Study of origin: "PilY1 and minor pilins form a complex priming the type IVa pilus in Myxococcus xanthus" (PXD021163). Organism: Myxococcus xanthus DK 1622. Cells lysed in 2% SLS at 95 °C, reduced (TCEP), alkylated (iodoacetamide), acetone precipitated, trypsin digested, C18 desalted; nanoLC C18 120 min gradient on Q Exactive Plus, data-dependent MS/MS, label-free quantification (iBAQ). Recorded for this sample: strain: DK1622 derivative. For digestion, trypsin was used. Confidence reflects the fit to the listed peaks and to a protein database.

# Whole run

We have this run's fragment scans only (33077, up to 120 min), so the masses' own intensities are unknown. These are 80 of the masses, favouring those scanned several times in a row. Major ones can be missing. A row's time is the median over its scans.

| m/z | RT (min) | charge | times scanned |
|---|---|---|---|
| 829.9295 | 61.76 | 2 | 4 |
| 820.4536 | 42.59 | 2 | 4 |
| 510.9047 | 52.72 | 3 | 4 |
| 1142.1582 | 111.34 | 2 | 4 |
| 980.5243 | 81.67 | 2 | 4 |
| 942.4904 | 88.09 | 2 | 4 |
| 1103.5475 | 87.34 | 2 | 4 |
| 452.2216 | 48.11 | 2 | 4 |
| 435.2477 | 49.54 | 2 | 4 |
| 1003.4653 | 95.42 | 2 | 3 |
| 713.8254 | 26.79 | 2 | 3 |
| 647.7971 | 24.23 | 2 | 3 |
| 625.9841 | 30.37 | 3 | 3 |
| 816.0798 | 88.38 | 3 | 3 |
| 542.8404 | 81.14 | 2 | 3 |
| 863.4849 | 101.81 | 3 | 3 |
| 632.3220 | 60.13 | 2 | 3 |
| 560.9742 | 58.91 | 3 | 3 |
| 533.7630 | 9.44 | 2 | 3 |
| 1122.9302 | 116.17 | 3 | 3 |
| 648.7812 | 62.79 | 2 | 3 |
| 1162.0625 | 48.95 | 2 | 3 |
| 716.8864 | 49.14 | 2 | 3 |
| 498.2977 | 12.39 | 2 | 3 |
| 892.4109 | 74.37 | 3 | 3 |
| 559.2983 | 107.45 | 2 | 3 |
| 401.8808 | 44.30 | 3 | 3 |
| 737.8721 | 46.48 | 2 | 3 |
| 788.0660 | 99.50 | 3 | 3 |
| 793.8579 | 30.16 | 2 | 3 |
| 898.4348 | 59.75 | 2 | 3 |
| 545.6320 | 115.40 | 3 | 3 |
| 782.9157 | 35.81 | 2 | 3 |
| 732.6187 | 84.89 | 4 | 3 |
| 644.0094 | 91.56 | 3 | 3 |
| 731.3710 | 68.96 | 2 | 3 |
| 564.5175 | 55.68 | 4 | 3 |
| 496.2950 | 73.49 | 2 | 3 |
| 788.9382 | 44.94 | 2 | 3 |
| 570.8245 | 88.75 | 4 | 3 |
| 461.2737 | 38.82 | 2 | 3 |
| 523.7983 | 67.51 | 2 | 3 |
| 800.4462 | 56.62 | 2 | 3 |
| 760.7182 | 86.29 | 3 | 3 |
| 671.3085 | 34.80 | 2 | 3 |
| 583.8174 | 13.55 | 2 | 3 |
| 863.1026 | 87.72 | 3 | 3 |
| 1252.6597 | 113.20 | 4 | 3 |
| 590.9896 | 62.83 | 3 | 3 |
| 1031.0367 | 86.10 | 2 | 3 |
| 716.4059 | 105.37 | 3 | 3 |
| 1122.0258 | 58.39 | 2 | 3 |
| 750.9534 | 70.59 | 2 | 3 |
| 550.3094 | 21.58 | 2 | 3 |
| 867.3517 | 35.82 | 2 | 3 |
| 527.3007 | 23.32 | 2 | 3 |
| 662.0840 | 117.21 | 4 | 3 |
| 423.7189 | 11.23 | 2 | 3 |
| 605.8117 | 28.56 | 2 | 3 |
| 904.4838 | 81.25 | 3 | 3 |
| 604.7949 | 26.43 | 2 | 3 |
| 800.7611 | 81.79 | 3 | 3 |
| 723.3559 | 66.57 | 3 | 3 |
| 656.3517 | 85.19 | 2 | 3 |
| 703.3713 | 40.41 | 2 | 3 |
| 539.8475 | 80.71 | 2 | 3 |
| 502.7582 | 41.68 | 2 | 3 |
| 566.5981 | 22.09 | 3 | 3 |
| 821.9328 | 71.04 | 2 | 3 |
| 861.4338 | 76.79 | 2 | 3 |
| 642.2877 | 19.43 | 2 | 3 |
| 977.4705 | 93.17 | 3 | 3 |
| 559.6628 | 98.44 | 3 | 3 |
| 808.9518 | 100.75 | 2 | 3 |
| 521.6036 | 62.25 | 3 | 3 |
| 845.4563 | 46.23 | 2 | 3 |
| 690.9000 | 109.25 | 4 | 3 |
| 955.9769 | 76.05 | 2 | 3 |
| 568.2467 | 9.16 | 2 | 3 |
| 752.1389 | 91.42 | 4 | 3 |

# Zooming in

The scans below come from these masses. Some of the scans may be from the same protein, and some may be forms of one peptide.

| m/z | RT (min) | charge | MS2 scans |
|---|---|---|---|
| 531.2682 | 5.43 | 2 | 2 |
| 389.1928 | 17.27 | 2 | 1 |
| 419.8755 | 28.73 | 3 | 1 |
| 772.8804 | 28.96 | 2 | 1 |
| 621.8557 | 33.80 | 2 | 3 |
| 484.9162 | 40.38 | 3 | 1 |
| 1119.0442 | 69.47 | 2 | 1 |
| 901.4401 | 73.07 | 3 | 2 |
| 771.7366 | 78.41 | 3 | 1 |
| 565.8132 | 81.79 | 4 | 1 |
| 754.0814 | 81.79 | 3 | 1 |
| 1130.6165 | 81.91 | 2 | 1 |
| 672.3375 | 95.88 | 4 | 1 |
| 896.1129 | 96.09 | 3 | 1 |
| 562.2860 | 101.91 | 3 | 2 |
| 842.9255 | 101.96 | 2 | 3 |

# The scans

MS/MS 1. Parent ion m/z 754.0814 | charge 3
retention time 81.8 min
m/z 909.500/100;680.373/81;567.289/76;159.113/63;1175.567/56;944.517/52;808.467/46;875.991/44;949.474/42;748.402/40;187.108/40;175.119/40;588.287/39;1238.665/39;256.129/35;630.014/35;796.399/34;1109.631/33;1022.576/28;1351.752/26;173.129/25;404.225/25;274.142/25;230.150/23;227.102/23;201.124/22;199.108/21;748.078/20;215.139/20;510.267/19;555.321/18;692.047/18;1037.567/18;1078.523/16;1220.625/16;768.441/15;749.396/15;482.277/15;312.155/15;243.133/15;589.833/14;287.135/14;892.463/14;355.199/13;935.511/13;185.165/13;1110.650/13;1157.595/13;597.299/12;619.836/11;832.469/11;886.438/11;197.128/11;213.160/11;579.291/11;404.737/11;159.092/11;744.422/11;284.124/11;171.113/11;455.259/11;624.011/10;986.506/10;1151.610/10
Top hit: SVSVHSQAIIESLTKIYGATR
Reliability: secure
Competing matches: nothing close
Source protein: Dipeptidyl-peptidase (MXAN_3774, Q1D5W7)
Interpreted peaks: {"159.113": "a2", "173.129": "SL-CO internal", "175.119": "y1", "187.108": "b2", "201.124": "SL internal", "230.150": "TK internal", "243.133": "IE internal", "256.129": "b3-H2O", "274.142": "b3", "287.135": "SQA internal", "355.199": "b4-H2O", "404.225": "y4", "404.737": "y7²⁺", "455.259": "y8²⁺", "510.267": "b5", "555.321": "y10²⁺", "567.289": "y5", "579.291": "b6-H2O", "597.299": "b6", "619.836": "y11²⁺", "680.373": "y6", "692.047": "y19³⁺", "748.078": "precursor-H2O³⁺", "748.402": "precursor-NH3³⁺", "768.441": "y14²⁺", "796.399": "b8", "808.467": "y7", "832.469": "y15²⁺", "875.991": "y16²⁺", "892.463": "b9-NH3", "935.511": "y17-H2O²⁺", "944.517": "y17²⁺", "1022.576": "b10", "1037.567": "y19²⁺", "1109.631": "y10", "1151.610": "b11", "1220.625": "b12-H2O", "1238.665": "y11", "1351.752": "y12"}
Likely co-fragmented peptide: LTDSPVC[+57.0215]LVVPEGGSPAYLER (3+, m/z 753.71): b2 215.139, b8 886.438, y9 949.474, y10 1078.523, y11 1175.567

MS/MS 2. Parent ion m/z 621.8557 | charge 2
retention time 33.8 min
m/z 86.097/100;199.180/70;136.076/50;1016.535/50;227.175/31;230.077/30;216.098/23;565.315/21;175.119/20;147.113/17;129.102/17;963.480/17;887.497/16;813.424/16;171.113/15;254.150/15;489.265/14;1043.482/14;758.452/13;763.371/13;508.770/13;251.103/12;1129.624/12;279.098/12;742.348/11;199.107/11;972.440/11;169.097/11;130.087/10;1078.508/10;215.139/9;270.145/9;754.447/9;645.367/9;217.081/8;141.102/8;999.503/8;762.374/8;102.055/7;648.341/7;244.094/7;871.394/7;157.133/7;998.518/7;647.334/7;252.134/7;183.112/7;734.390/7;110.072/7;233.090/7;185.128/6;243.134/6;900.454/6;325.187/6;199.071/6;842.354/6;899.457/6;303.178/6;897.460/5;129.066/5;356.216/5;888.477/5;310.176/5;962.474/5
Top hit: LLEELRPGSTK
Reliability: secure
Competing matches: nothing close
Source protein: Dipeptidyl-peptidase (MXAN_3774, Q1D5W7)
Interpreted peaks: {"86.097": "imm(L/I)", "102.055": "imm(E)", "129.102": "y1-H2O", "130.087": "y1-NH3", "147.113": "y1", "199.180": "a2", "215.139": "LE-CO internal", "227.175": "b2", "243.134": "LE internal", "356.216": "b3", "489.265": "y5", "508.770": "y9²⁺", "565.315": "y10²⁺", "645.367": "y6", "754.447": "b6", "758.452": "y7", "887.497": "y8", "998.518": "y9-H2O", "999.503": "y9-NH3", "1016.535": "y9", "1129.624": "y10"}

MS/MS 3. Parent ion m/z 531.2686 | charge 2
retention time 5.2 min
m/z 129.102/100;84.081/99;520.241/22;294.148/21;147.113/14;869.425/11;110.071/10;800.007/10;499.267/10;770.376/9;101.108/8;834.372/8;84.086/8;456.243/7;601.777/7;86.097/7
Top hit: KVEANPEM[+15.9949]K
Reliability: secure
Competing matches: nothing close
Source protein: Dipeptidyl-peptidase (MXAN_3774, Q1D5W7)
Interpreted peaks: {"84.081": "imm(K-NH3)", "101.108": "a1", "129.102": "y1-H2O", "147.113": "y1", "294.148": "y2", "456.243": "y4-CH4SO", "499.267": "precursor-CH4SO²⁺", "520.241": "y4", "834.372": "y7"}

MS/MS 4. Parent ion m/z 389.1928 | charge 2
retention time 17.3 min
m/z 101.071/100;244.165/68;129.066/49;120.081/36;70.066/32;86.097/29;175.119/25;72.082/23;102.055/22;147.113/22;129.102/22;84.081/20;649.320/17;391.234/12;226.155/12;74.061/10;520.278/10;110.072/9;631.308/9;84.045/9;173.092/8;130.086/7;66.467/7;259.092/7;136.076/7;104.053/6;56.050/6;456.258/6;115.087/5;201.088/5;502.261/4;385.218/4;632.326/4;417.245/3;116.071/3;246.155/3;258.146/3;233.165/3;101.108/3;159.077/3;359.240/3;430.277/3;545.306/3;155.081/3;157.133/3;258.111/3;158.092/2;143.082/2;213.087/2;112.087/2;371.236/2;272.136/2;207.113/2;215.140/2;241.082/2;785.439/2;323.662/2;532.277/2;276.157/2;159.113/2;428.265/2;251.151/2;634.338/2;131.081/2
Top hit: GAEEFPK
Reliability: secure
Competing matches: nothing close
Source protein: Dipeptidyl-peptidase (MXAN_3774, Q1D5W7)
Interpreted peaks: {"70.066": "imm(P)", "84.045": "imm(E-H2O)", "84.081": "imm(K-NH3)", "101.071": "a2", "101.108": "imm(K)", "102.055": "imm(E)", "120.081": "imm(F)", "129.066": "b2", "129.102": "y1-H2O", "130.086": "y1-NH3", "147.113": "y1", "173.092": "AE-CO internal", "201.088": "AE internal", "226.155": "y2-H2O", "241.082": "EE-H2O internal", "244.165": "y2", "258.111": "b3", "259.092": "EE internal", "391.234": "y3", "520.278": "y4", "631.308": "y5-H2O", "649.320": "y5"}

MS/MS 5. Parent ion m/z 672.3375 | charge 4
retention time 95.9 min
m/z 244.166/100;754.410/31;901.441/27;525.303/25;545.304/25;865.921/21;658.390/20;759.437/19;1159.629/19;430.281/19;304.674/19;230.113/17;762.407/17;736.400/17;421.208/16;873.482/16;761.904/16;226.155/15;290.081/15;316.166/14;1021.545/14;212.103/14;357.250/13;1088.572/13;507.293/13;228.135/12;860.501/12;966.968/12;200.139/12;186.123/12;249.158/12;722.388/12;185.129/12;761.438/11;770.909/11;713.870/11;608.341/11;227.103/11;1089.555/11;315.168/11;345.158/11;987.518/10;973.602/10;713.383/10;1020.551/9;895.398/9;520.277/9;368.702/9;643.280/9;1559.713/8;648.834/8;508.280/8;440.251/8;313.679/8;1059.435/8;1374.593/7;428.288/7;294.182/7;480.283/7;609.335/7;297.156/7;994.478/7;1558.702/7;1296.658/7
Top hit: QVSPITQMAGTFEHATGEEPFALPK
Reliability: secure
Competing matches: nothing close
Source protein: Dipeptidyl-peptidase (MXAN_3774, Q1D5W7)
Interpreted peaks: {"200.139": "a2", "212.103": "TQ-H2O internal", "226.155": "y2-H2O", "227.103": "EP internal", "228.135": "b2", "230.113": "TQ internal", "244.166": "y2", "297.156": "b3-H2O", "315.168": "b3", "316.166": "PFA internal", "357.250": "y3", "428.288": "y4", "440.251": "PITQ internal", "507.293": "b5-H2O", "508.280": "b5-NH3", "525.303": "b5", "608.341": "b6-H2O", "648.834": "y12²⁺", "736.400": "b7-H2O", "754.410": "b7", "865.921": "y16²⁺", "901.441": "y17²⁺", "966.968": "y18²⁺", "987.518": "y9", "1088.572": "y10", "1296.658": "y12"}
Likely co-fragmented peptide: AIC[+57.0215]EPPPEVFNTLDAALR (3+, m/z 671.68): b2 185.129, b3 345.158, y4 430.281, y5 545.304, y6 658.390, y7 759.437, y8 873.482, y9 1020.551

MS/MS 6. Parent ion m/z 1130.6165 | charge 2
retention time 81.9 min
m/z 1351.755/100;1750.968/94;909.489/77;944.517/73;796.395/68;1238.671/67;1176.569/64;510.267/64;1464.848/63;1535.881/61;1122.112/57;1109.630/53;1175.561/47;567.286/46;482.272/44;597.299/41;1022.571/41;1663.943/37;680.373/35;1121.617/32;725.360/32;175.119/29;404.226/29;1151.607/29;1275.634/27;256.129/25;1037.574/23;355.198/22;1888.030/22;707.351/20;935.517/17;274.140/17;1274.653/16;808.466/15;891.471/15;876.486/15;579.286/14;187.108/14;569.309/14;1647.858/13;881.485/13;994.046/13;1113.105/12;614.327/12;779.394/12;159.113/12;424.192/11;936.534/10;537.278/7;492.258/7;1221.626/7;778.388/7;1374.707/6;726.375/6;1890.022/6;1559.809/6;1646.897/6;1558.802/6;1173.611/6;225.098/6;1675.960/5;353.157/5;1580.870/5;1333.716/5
The same neutral mass as scan 1, at another charge and at about the same time. Shared peaks include that scan's y5, y6, y7, y10, y11, y12, y17²⁺ and y19²⁺.
Top hit: SVSVHSQAIIESLTKIYGATR
Reliability: secure
Competing matches: nothing close
Source protein: Dipeptidyl-peptidase (MXAN_3774, Q1D5W7)
Interpreted peaks: {"159.113": "a2", "175.119": "y1", "187.108": "b2", "225.098": "HS internal", "256.129": "b3-H2O", "274.140": "b3", "353.157": "HSQ internal", "355.198": "b4-H2O", "404.226": "y4", "424.192": "HSQA internal", "482.272": "a5", "492.258": "b5-H2O", "510.267": "b5", "567.286": "y5", "579.286": "b6-H2O", "597.299": "b6", "680.373": "y6", "707.351": "b7-H2O", "725.360": "b7", "778.388": "b8-H2O", "796.395": "b8", "808.466": "y7", "881.485": "a9", "891.471": "b9-H2O", "909.489": "b9", "935.517": "y17-H2O²⁺", "944.517": "y17²⁺", "994.046": "y18²⁺", "1022.571": "b10", "1037.574": "y19²⁺", "1109.630": "y10", "1121.617": "precursor-H2O²⁺", "1122.112": "precursor-NH3²⁺", "1151.607": "b11", "1221.626": "b12-NH3", "1238.671": "y11", "1333.716": "b13-H2O", "1351.755": "y12", "1464.848": "y13", "1535.881": "y14", "1580.870": "b15", "1646.897": "y15-NH3", "1663.943": "y15", "1750.968": "y16", "1888.030": "y17"}

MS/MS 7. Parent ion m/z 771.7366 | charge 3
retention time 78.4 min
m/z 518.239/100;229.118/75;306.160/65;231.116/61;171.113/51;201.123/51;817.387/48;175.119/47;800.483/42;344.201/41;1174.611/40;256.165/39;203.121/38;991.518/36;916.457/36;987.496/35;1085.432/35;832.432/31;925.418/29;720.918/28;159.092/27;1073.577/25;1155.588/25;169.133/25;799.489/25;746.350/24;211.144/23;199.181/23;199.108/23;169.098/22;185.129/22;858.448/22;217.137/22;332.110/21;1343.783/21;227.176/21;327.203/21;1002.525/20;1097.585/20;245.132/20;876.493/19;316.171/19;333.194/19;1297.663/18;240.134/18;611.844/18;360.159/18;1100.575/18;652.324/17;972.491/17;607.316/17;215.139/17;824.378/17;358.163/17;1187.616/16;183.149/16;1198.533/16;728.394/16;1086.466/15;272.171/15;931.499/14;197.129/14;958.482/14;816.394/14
Top hit: AAIAASKDPM[+15.9949]IQLAVALDPDMR
Reliability: secure
Competing matches: nothing close
Source protein: Dipeptidyl-peptidase (MXAN_3774, Q1D5W7)
Interpreted peaks: {"175.119": "y1", "256.165": "b3", "306.160": "y2", "327.203": "b4", "518.239": "y4", "607.316": "b12²⁺", "728.394": "b8", "746.350": "y6", "817.387": "y7", "916.457": "y8", "958.482": "y17²⁺", "972.491": "b10", "987.496": "y9", "1100.575": "y10"}
Likely co-fragmented peptide: VEEIAAVADGIMVAR (2+, m/z 772.41): b2 229.118, b3 358.163, y8 832.432, y9 931.499, y11 1073.577

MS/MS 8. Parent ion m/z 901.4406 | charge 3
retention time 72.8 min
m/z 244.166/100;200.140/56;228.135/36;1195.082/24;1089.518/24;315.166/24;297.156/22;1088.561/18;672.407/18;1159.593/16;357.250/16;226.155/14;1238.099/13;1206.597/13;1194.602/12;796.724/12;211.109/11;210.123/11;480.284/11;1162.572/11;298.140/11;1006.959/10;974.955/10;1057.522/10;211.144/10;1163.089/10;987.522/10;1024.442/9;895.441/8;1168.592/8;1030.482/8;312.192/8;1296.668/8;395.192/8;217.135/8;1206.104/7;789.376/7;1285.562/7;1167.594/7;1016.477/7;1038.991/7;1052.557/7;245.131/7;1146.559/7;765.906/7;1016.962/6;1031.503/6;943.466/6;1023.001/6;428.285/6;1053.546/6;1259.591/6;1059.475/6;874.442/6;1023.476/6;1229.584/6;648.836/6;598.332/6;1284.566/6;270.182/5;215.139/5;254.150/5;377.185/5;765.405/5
Compared with scan 5, this peptide measures about 15.98 Da heavier. Shared peaks include scan 5's b3, y2, y3, y4, y9, y10, y12 and y12²⁺. Shifted by that mass, divided by the ion's charge: scan 5's y18²⁺ to 974.955.
Top hit: QVSPITQM[+15.9949]AGTFEHATGEEPFALPK
Reliability: secure
Competing matches: nothing close
Source protein: Dipeptidyl-peptidase (MXAN_3774, Q1D5W7)
Interpreted peaks: {"200.140": "a2", "210.123": "b2-H2O", "211.109": "b2-NH3", "211.144": "PI internal", "215.139": "IT internal", "217.135": "PF-CO internal", "226.155": "y2-H2O", "228.135": "b2", "244.166": "y2", "245.131": "PF internal", "297.156": "b3-H2O", "298.140": "b3-NH3", "312.192": "PIT internal", "315.166": "b3", "357.250": "y3", "377.185": "AGTF internal", "395.192": "b4-NH3", "428.285": "y4", "648.836": "y12²⁺", "672.407": "y6", "796.724": "y22³⁺", "895.441": "precursor-H2O³⁺", "974.955": "y18²⁺", "987.522": "y9", "1006.959": "b19-H2O²⁺", "1030.482": "y19-NH3²⁺", "1038.991": "y19²⁺", "1088.561": "y10", "1089.518": "y20²⁺", "1159.593": "y11", "1194.602": "y22²⁺", "1206.104": "y23-CH4SO²⁺", "1206.597": "y23-CH4SO²⁺ 13C", "1229.584": "y23-NH3²⁺", "1238.099": "y23²⁺", "1259.591": "b12-H2O", "1296.668": "y12"}

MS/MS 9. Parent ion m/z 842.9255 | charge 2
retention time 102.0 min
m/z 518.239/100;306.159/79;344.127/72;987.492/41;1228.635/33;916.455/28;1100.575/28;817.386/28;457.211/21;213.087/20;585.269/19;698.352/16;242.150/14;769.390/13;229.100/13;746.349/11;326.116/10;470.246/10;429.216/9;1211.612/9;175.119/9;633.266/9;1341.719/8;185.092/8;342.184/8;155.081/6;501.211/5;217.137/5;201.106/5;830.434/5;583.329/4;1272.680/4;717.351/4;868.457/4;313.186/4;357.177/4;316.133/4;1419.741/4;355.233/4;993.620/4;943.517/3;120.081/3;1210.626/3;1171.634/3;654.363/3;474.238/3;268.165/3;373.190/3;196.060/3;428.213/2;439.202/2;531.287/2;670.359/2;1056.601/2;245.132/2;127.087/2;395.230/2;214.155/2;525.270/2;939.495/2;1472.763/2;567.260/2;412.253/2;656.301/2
Compared with scan 7, this peptide measures about 628.35 Da lighter. The peaks in common include that scan's y1, y2, y4, y6, y7, y8, y9 and y10.
Top hit: DPMIQLAVALDPDMR
Reliability: secure
Competing matches: nothing close
Source protein: Dipeptidyl-peptidase (MXAN_3774, Q1D5W7)
Interpreted peaks: {"175.119": "y1", "185.092": "a2", "201.106": "PM-CO internal", "213.087": "b2", "214.155": "IQ-CO internal", "217.137": "MI-CO internal", "229.100": "PM internal", "242.150": "IQ internal", "245.132": "MI internal", "306.159": "y2", "313.186": "QLA internal", "316.133": "a3", "326.116": "b3-H2O", "342.184": "PMI internal", "344.127": "b3", "355.233": "IQL internal", "373.190": "MIQ internal", "412.253": "QLAV internal", "429.216": "a4", "439.202": "b4-H2O", "457.211": "b4", "470.246": "PMIQ internal", "501.211": "y4-NH3", "518.239": "y4", "567.260": "b5-H2O", "583.329": "PMIQL internal", "585.269": "b5", "633.266": "y5", "654.363": "PMIQLA internal", "670.359": "a6", "698.352": "b6", "746.349": "y6", "769.390": "b7", "817.386": "y7", "868.457": "b8", "916.455": "y8", "939.495": "b9", "987.492": "y9", "1100.575": "y10", "1210.626": "y11-H2O", "1211.612": "y11-NH3", "1228.635": "y11", "1341.719": "y12", "1472.763": "y13"}

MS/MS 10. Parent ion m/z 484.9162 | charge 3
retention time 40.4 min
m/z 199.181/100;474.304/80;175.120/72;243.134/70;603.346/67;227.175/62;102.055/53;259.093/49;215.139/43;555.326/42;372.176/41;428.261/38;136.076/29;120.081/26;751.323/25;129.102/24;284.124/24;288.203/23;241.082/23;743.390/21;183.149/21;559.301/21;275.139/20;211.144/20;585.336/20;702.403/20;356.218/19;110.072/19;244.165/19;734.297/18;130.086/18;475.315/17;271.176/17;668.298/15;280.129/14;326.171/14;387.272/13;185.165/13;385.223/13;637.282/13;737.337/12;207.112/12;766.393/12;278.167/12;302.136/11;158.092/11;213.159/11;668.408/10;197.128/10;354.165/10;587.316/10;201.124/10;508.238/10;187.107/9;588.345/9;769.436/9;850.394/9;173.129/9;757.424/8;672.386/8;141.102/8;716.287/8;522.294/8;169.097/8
Top hit: KSYEENVESVIR
Reliability: secure
Competing matches: nothing close
Source protein: Dipeptidyl-peptidase (MXAN_3774, Q1D5W7)
Interpreted peaks: {"102.055": "imm(E)", "136.076": "imm(Y)", "158.092": "y1-NH3", "175.120": "y1", "271.176": "y2-NH3", "288.203": "y2", "387.272": "y3", "474.304": "y4", "508.238": "b4", "585.336": "y5-H2O", "603.346": "y5", "637.282": "b5", "734.297": "b6-NH3", "751.323": "b6", "850.394": "b7"}

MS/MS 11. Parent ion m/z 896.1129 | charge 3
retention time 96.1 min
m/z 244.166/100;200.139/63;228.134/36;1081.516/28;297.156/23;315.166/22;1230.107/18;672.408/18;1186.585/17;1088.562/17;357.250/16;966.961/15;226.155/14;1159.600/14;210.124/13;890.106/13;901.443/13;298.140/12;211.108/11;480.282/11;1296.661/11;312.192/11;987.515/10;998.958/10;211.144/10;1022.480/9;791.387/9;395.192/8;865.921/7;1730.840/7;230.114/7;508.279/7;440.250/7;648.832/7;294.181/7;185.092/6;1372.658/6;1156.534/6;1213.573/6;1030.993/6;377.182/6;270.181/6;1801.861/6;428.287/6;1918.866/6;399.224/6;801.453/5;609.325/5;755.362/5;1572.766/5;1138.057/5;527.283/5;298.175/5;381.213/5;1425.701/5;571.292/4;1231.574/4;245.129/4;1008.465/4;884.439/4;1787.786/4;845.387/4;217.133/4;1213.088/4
The same neutral mass as scan 5, in a different charge state and at about the same time. Recurring here: that scan's y4, y9, y10, y12, y12²⁺, y16²⁺, y17²⁺ and y18²⁺.
Top hit: QVSPITQMAGTFEHATGEEPFALPK
Reliability: secure
Competing matches: nothing close
Source protein: Dipeptidyl-peptidase (MXAN_3774, Q1D5W7)
Interpreted peaks: {"185.092": "SP internal", "200.139": "a2", "210.124": "b2-H2O", "211.108": "b2-NH3", "211.144": "PI internal", "217.133": "PF-CO internal", "226.155": "y2-H2O", "228.134": "b2", "230.114": "TQ internal", "244.166": "y2", "245.129": "PF internal", "294.181": "PIT-H2O internal", "297.156": "b3-H2O", "298.140": "b3-NH3", "298.175": "SPI internal", "312.192": "PIT internal", "315.166": "b3", "357.250": "y3", "377.182": "AGTF internal", "395.192": "b4-NH3", "399.224": "SPIT internal", "428.287": "y4", "440.250": "PITQ internal", "508.279": "b5-NH3", "571.292": "y11-H2O²⁺", "609.325": "b6-NH3", "648.832": "y12²⁺", "672.408": "y6", "755.362": "b14-H2O²⁺", "791.387": "y22³⁺", "801.453": "y7", "865.921": "y16²⁺", "890.106": "precursor-H2O³⁺", "901.443": "y17²⁺", "966.961": "y18²⁺", "987.515": "y9", "998.958": "b19-H2O²⁺", "1022.480": "y19-NH3²⁺", "1030.993": "y19²⁺", "1081.516": "y20²⁺", "1088.562": "y10", "1138.057": "y21²⁺", "1156.534": "b22-H2O²⁺", "1159.600": "y11", "1186.585": "y22²⁺", "1213.088": "b23-H2O²⁺", "1213.573": "b23-NH3²⁺", "1230.107": "y23²⁺", "1296.661": "y12", "1372.658": "b13-H2O", "1425.701": "y13", "1572.766": "y14", "1730.840": "y16", "1801.861": "y17"}

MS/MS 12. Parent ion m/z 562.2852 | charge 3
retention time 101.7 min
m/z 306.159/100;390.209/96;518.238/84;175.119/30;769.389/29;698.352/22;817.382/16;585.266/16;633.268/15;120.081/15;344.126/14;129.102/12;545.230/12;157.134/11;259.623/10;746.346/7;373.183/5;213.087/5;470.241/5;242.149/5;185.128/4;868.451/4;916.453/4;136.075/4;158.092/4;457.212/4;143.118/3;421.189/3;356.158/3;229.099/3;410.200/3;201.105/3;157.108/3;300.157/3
The same neutral mass as scan 9, in a different charge state and at about the same time. The peaks in common include scan 9's b8, y1, y2, y4, y5, y6, y7 and y8.
Top hit: DPMIQLAVALDPDMR
Reliability: secure
Competing matches: nothing close
Source protein: Dipeptidyl-peptidase (MXAN_3774, Q1D5W7)
Interpreted peaks: {"157.108": "y1-H2O", "157.134": "LA-CO internal", "158.092": "y1-NH3", "175.119": "y1", "185.128": "LA internal", "201.105": "PM-CO internal", "213.087": "b2", "229.099": "PM internal", "242.149": "IQ internal", "259.623": "y4²⁺", "300.157": "ALD internal", "306.159": "y2", "344.126": "b3", "421.189": "y3", "457.212": "b4", "470.241": "PMIQ internal", "518.238": "y4", "585.266": "b5", "633.268": "y5", "698.352": "b6", "746.346": "y6", "769.389": "b7", "817.382": "y7", "868.451": "b8", "916.453": "y8"}

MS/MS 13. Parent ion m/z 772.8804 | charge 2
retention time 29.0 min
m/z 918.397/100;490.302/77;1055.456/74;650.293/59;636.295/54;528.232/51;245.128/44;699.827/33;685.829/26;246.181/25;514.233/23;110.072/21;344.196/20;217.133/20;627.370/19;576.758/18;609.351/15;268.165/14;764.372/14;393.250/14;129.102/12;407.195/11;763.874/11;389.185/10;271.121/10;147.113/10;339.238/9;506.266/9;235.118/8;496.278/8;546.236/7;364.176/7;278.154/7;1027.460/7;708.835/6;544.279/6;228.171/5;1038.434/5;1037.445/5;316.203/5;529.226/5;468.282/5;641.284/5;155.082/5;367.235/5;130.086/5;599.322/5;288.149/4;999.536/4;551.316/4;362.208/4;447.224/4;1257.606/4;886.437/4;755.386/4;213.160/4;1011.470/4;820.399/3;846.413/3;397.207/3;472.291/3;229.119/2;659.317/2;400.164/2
Top hit: MREELGSDHPFVK
Reliability: secure
Competing matches: nothing close
Source protein: Dipeptidyl-peptidase (MXAN_3774, Q1D5W7)
Interpreted peaks: {"110.072": "imm(H)", "129.102": "y1-H2O", "130.086": "y1-NH3", "147.113": "y1", "217.133": "PF-CO internal", "228.171": "y2-H2O", "235.118": "HP internal", "245.128": "PF internal", "246.181": "y2", "271.121": "b2-NH3", "288.149": "b2", "344.196": "PFV internal", "393.250": "y3", "400.164": "b3-NH3", "472.291": "y4-H2O", "490.302": "y4", "528.232": "b9²⁺", "546.236": "b4", "576.758": "b10²⁺", "641.284": "b11-H2O²⁺", "650.293": "b11²⁺", "659.317": "b5", "699.827": "b12²⁺", "763.874": "precursor-H2O²⁺", "764.372": "precursor-NH3²⁺", "886.437": "y8", "918.397": "b8", "1027.460": "a9", "1037.445": "b9-H2O", "1038.434": "b9-NH3", "1055.456": "b9", "1257.606": "y11"}

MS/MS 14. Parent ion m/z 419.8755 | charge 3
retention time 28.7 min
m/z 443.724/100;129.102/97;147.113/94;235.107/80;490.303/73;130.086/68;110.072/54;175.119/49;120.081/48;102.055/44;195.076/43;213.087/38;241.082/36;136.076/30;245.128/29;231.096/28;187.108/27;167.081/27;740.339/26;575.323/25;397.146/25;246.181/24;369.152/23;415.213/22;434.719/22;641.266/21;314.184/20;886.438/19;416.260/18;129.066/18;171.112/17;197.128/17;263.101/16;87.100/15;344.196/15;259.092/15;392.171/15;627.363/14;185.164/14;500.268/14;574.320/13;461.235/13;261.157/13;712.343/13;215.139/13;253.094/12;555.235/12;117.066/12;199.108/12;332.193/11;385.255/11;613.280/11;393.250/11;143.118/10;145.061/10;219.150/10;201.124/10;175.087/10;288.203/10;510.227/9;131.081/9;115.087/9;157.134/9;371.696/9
Compared with scan 13, this peptide measures about 287.14 Da lighter. Recurring here: that scan's y1, y2, y3, y4 and y8. Moved by the same mass: that scan's b4 to 259.092 (b2 here).
Top hit: EELGSDHPFVK
Reliability: secure
Competing matches: nothing close
Source protein: Dipeptidyl-peptidase (MXAN_3774, Q1D5W7)
Interpreted peaks: {"102.055": "a1", "110.072": "imm(H)", "117.066": "GS-CO internal", "120.081": "imm(F)", "129.102": "y1-H2O", "130.086": "y1-NH3", "143.118": "LG-CO internal", "145.061": "GS internal", "147.113": "y1", "171.112": "LG internal", "197.128": "y3²⁺", "231.096": "a2", "241.082": "b2-H2O", "245.128": "PF internal", "246.181": "y2", "253.094": "DH internal", "259.092": "b2", "314.184": "y5²⁺", "344.196": "PFV internal", "371.696": "y6²⁺", "393.250": "y3", "397.146": "GSDH internal", "415.213": "y7²⁺", "434.719": "y8-H2O²⁺", "443.724": "y8²⁺", "490.303": "y4", "500.268": "y9²⁺", "627.363": "y5", "886.438": "y8"}

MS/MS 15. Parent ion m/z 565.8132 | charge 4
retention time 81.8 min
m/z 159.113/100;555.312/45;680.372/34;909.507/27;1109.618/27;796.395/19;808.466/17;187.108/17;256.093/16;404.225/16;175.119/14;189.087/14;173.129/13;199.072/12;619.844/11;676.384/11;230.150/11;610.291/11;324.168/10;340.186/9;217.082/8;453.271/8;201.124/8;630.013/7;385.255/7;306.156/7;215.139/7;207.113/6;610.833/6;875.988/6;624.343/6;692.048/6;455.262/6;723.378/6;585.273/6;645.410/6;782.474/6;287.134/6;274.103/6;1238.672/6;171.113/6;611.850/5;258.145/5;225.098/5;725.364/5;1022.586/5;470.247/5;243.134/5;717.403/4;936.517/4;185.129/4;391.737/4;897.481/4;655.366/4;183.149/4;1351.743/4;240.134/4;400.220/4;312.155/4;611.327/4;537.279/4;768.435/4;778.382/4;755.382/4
Same neutral mass as scan 1, in a different charge state and at about the same time. The peaks in common include that scan's y7, y8²⁺, y10²⁺, y11, y11²⁺, y14²⁺, y16²⁺ and y19³⁺.
Top hit: SVSVHSQAIIESLTKIYGATR
Reliability: secure
Competing matches: nothing close
Source protein: Dipeptidyl-peptidase (MXAN_3774, Q1D5W7)
Interpreted peaks: {"159.113": "a2", "173.129": "SL-CO internal", "175.119": "y1", "185.129": "AI internal", "187.108": "b2", "189.087": "ES-CO internal", "199.072": "ES-H2O internal", "201.124": "SL internal", "215.139": "LT internal", "217.082": "ES internal", "225.098": "HS internal", "230.150": "TK internal", "243.134": "IE internal", "287.134": "SQA internal", "306.156": "SVH-H2O internal", "324.168": "SVH internal", "400.220": "SQAI internal", "404.225": "y4", "455.262": "y8²⁺", "555.312": "y10²⁺", "610.833": "y11-H2O²⁺", "611.327": "y11-NH3²⁺", "619.844": "y11²⁺", "630.013": "y17³⁺", "676.384": "y12²⁺", "680.372": "y6", "692.048": "y19³⁺", "725.364": "b7", "768.435": "y14²⁺", "778.382": "b8-H2O", "796.395": "b8", "808.466": "y7", "875.988": "y16²⁺", "909.507": "y8", "1238.672": "y11"}

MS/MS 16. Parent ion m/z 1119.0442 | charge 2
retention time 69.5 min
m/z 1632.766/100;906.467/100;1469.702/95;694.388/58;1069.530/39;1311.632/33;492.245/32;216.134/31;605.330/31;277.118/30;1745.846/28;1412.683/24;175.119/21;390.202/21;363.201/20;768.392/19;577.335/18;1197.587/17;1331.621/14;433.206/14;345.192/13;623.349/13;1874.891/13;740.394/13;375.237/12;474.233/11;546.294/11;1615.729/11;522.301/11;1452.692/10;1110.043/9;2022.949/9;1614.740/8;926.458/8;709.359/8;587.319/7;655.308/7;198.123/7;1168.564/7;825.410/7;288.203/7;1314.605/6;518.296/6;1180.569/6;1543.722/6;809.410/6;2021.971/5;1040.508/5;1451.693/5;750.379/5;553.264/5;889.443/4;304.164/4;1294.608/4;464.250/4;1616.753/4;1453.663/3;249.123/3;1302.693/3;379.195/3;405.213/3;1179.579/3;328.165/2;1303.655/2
Top hit: SKFEIYGTNQYPDATFSLR
Reliability: secure
Competing matches: nothing close
Source protein: Dipeptidyl-peptidase (MXAN_3774, Q1D5W7)
Interpreted peaks: {"175.119": "y1", "198.123": "b2-H2O", "216.134": "b2", "249.123": "TF internal", "277.118": "FE internal", "288.203": "y2", "345.192": "b3-H2O", "363.201": "b3", "375.237": "y3", "390.202": "FEI internal", "405.213": "KFE internal", "464.250": "a4", "474.233": "b4-H2O", "492.245": "b4", "518.296": "KFEI internal", "522.301": "y4", "553.264": "FEIY internal", "577.335": "a5", "587.319": "b5-H2O", "605.330": "b5", "623.349": "y5", "694.388": "y6", "740.394": "a6", "750.379": "b6-H2O", "768.392": "b6", "809.410": "y7", "825.410": "b7", "889.443": "y8-NH3", "906.467": "y8", "926.458": "b8", "1040.508": "b9", "1069.530": "y9", "1110.043": "precursor-H2O²⁺", "1168.564": "b10", "1179.579": "y10-H2O", "1180.569": "y10-NH3", "1197.587": "y10", "1294.608": "y11-NH3", "1311.632": "y11", "1314.605": "b11-NH3", "1331.621": "b11", "1412.683": "y12", "1451.693": "y13-H2O", "1469.702": "y13", "1543.722": "b13", "1614.740": "b14", "1615.729": "y14-NH3", "1632.766": "y14", "1745.846": "y15", "1874.891": "y16", "2021.971": "y17"}

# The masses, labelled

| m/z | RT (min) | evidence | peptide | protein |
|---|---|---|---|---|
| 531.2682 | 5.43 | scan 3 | KVEANPEM[+15.9949]K | Dipeptidyl-peptidase (Q1D5W7) |
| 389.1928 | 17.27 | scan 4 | GAEEFPK | Dipeptidyl-peptidase (Q1D5W7) |
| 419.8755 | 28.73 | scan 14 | EELGSDHPFVK | Dipeptidyl-peptidase (Q1D5W7) |
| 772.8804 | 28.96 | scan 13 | MREELGSDHPFVK | Dipeptidyl-peptidase (Q1D5W7) |
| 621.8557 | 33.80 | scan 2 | LLEELRPGSTK | Dipeptidyl-peptidase (Q1D5W7) |
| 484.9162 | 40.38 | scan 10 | KSYEENVESVIR | Dipeptidyl-peptidase (Q1D5W7) |
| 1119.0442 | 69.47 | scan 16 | SKFEIYGTNQYPDATFSLR | Dipeptidyl-peptidase (Q1D5W7) |
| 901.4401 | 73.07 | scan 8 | QVSPITQM[+15.9949]AGTFEHATGEEPFALPK | Dipeptidyl-peptidase (Q1D5W7) |
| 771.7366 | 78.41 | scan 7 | AAIAASKDPM[+15.9949]IQLAVALDPDMR | Dipeptidyl-peptidase (Q1D5W7) |
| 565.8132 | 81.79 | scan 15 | SVSVHSQAIIESLTKIYGATR | Dipeptidyl-peptidase (Q1D5W7) |
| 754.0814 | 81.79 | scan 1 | SVSVHSQAIIESLTKIYGATR | Dipeptidyl-peptidase (Q1D5W7) |
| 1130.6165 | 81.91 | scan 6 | SVSVHSQAIIESLTKIYGATR | Dipeptidyl-peptidase (Q1D5W7) |
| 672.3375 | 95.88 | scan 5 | QVSPITQMAGTFEHATGEEPFALPK | Dipeptidyl-peptidase (Q1D5W7) |
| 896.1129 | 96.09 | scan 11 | QVSPITQMAGTFEHATGEEPFALPK | Dipeptidyl-peptidase (Q1D5W7) |
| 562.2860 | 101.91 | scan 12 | DPMIQLAVALDPDMR | Dipeptidyl-peptidase (Q1D5W7) |
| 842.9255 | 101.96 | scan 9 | DPMIQLAVALDPDMR | Dipeptidyl-peptidase (Q1D5W7) |

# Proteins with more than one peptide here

- Scans 1, 2, 3, 4, 5, 6, 7, 8, 9, 10, 11, 12, 13, 14, 15 and 16: 11 peptides of Dipeptidyl-peptidase (MXAN_3774, Q1D5W7). These scans cover residues 355-363, 410-416, 459-471, 507-528, 532-543, 552-570, 585-609 and 673-704 of its 714 residues.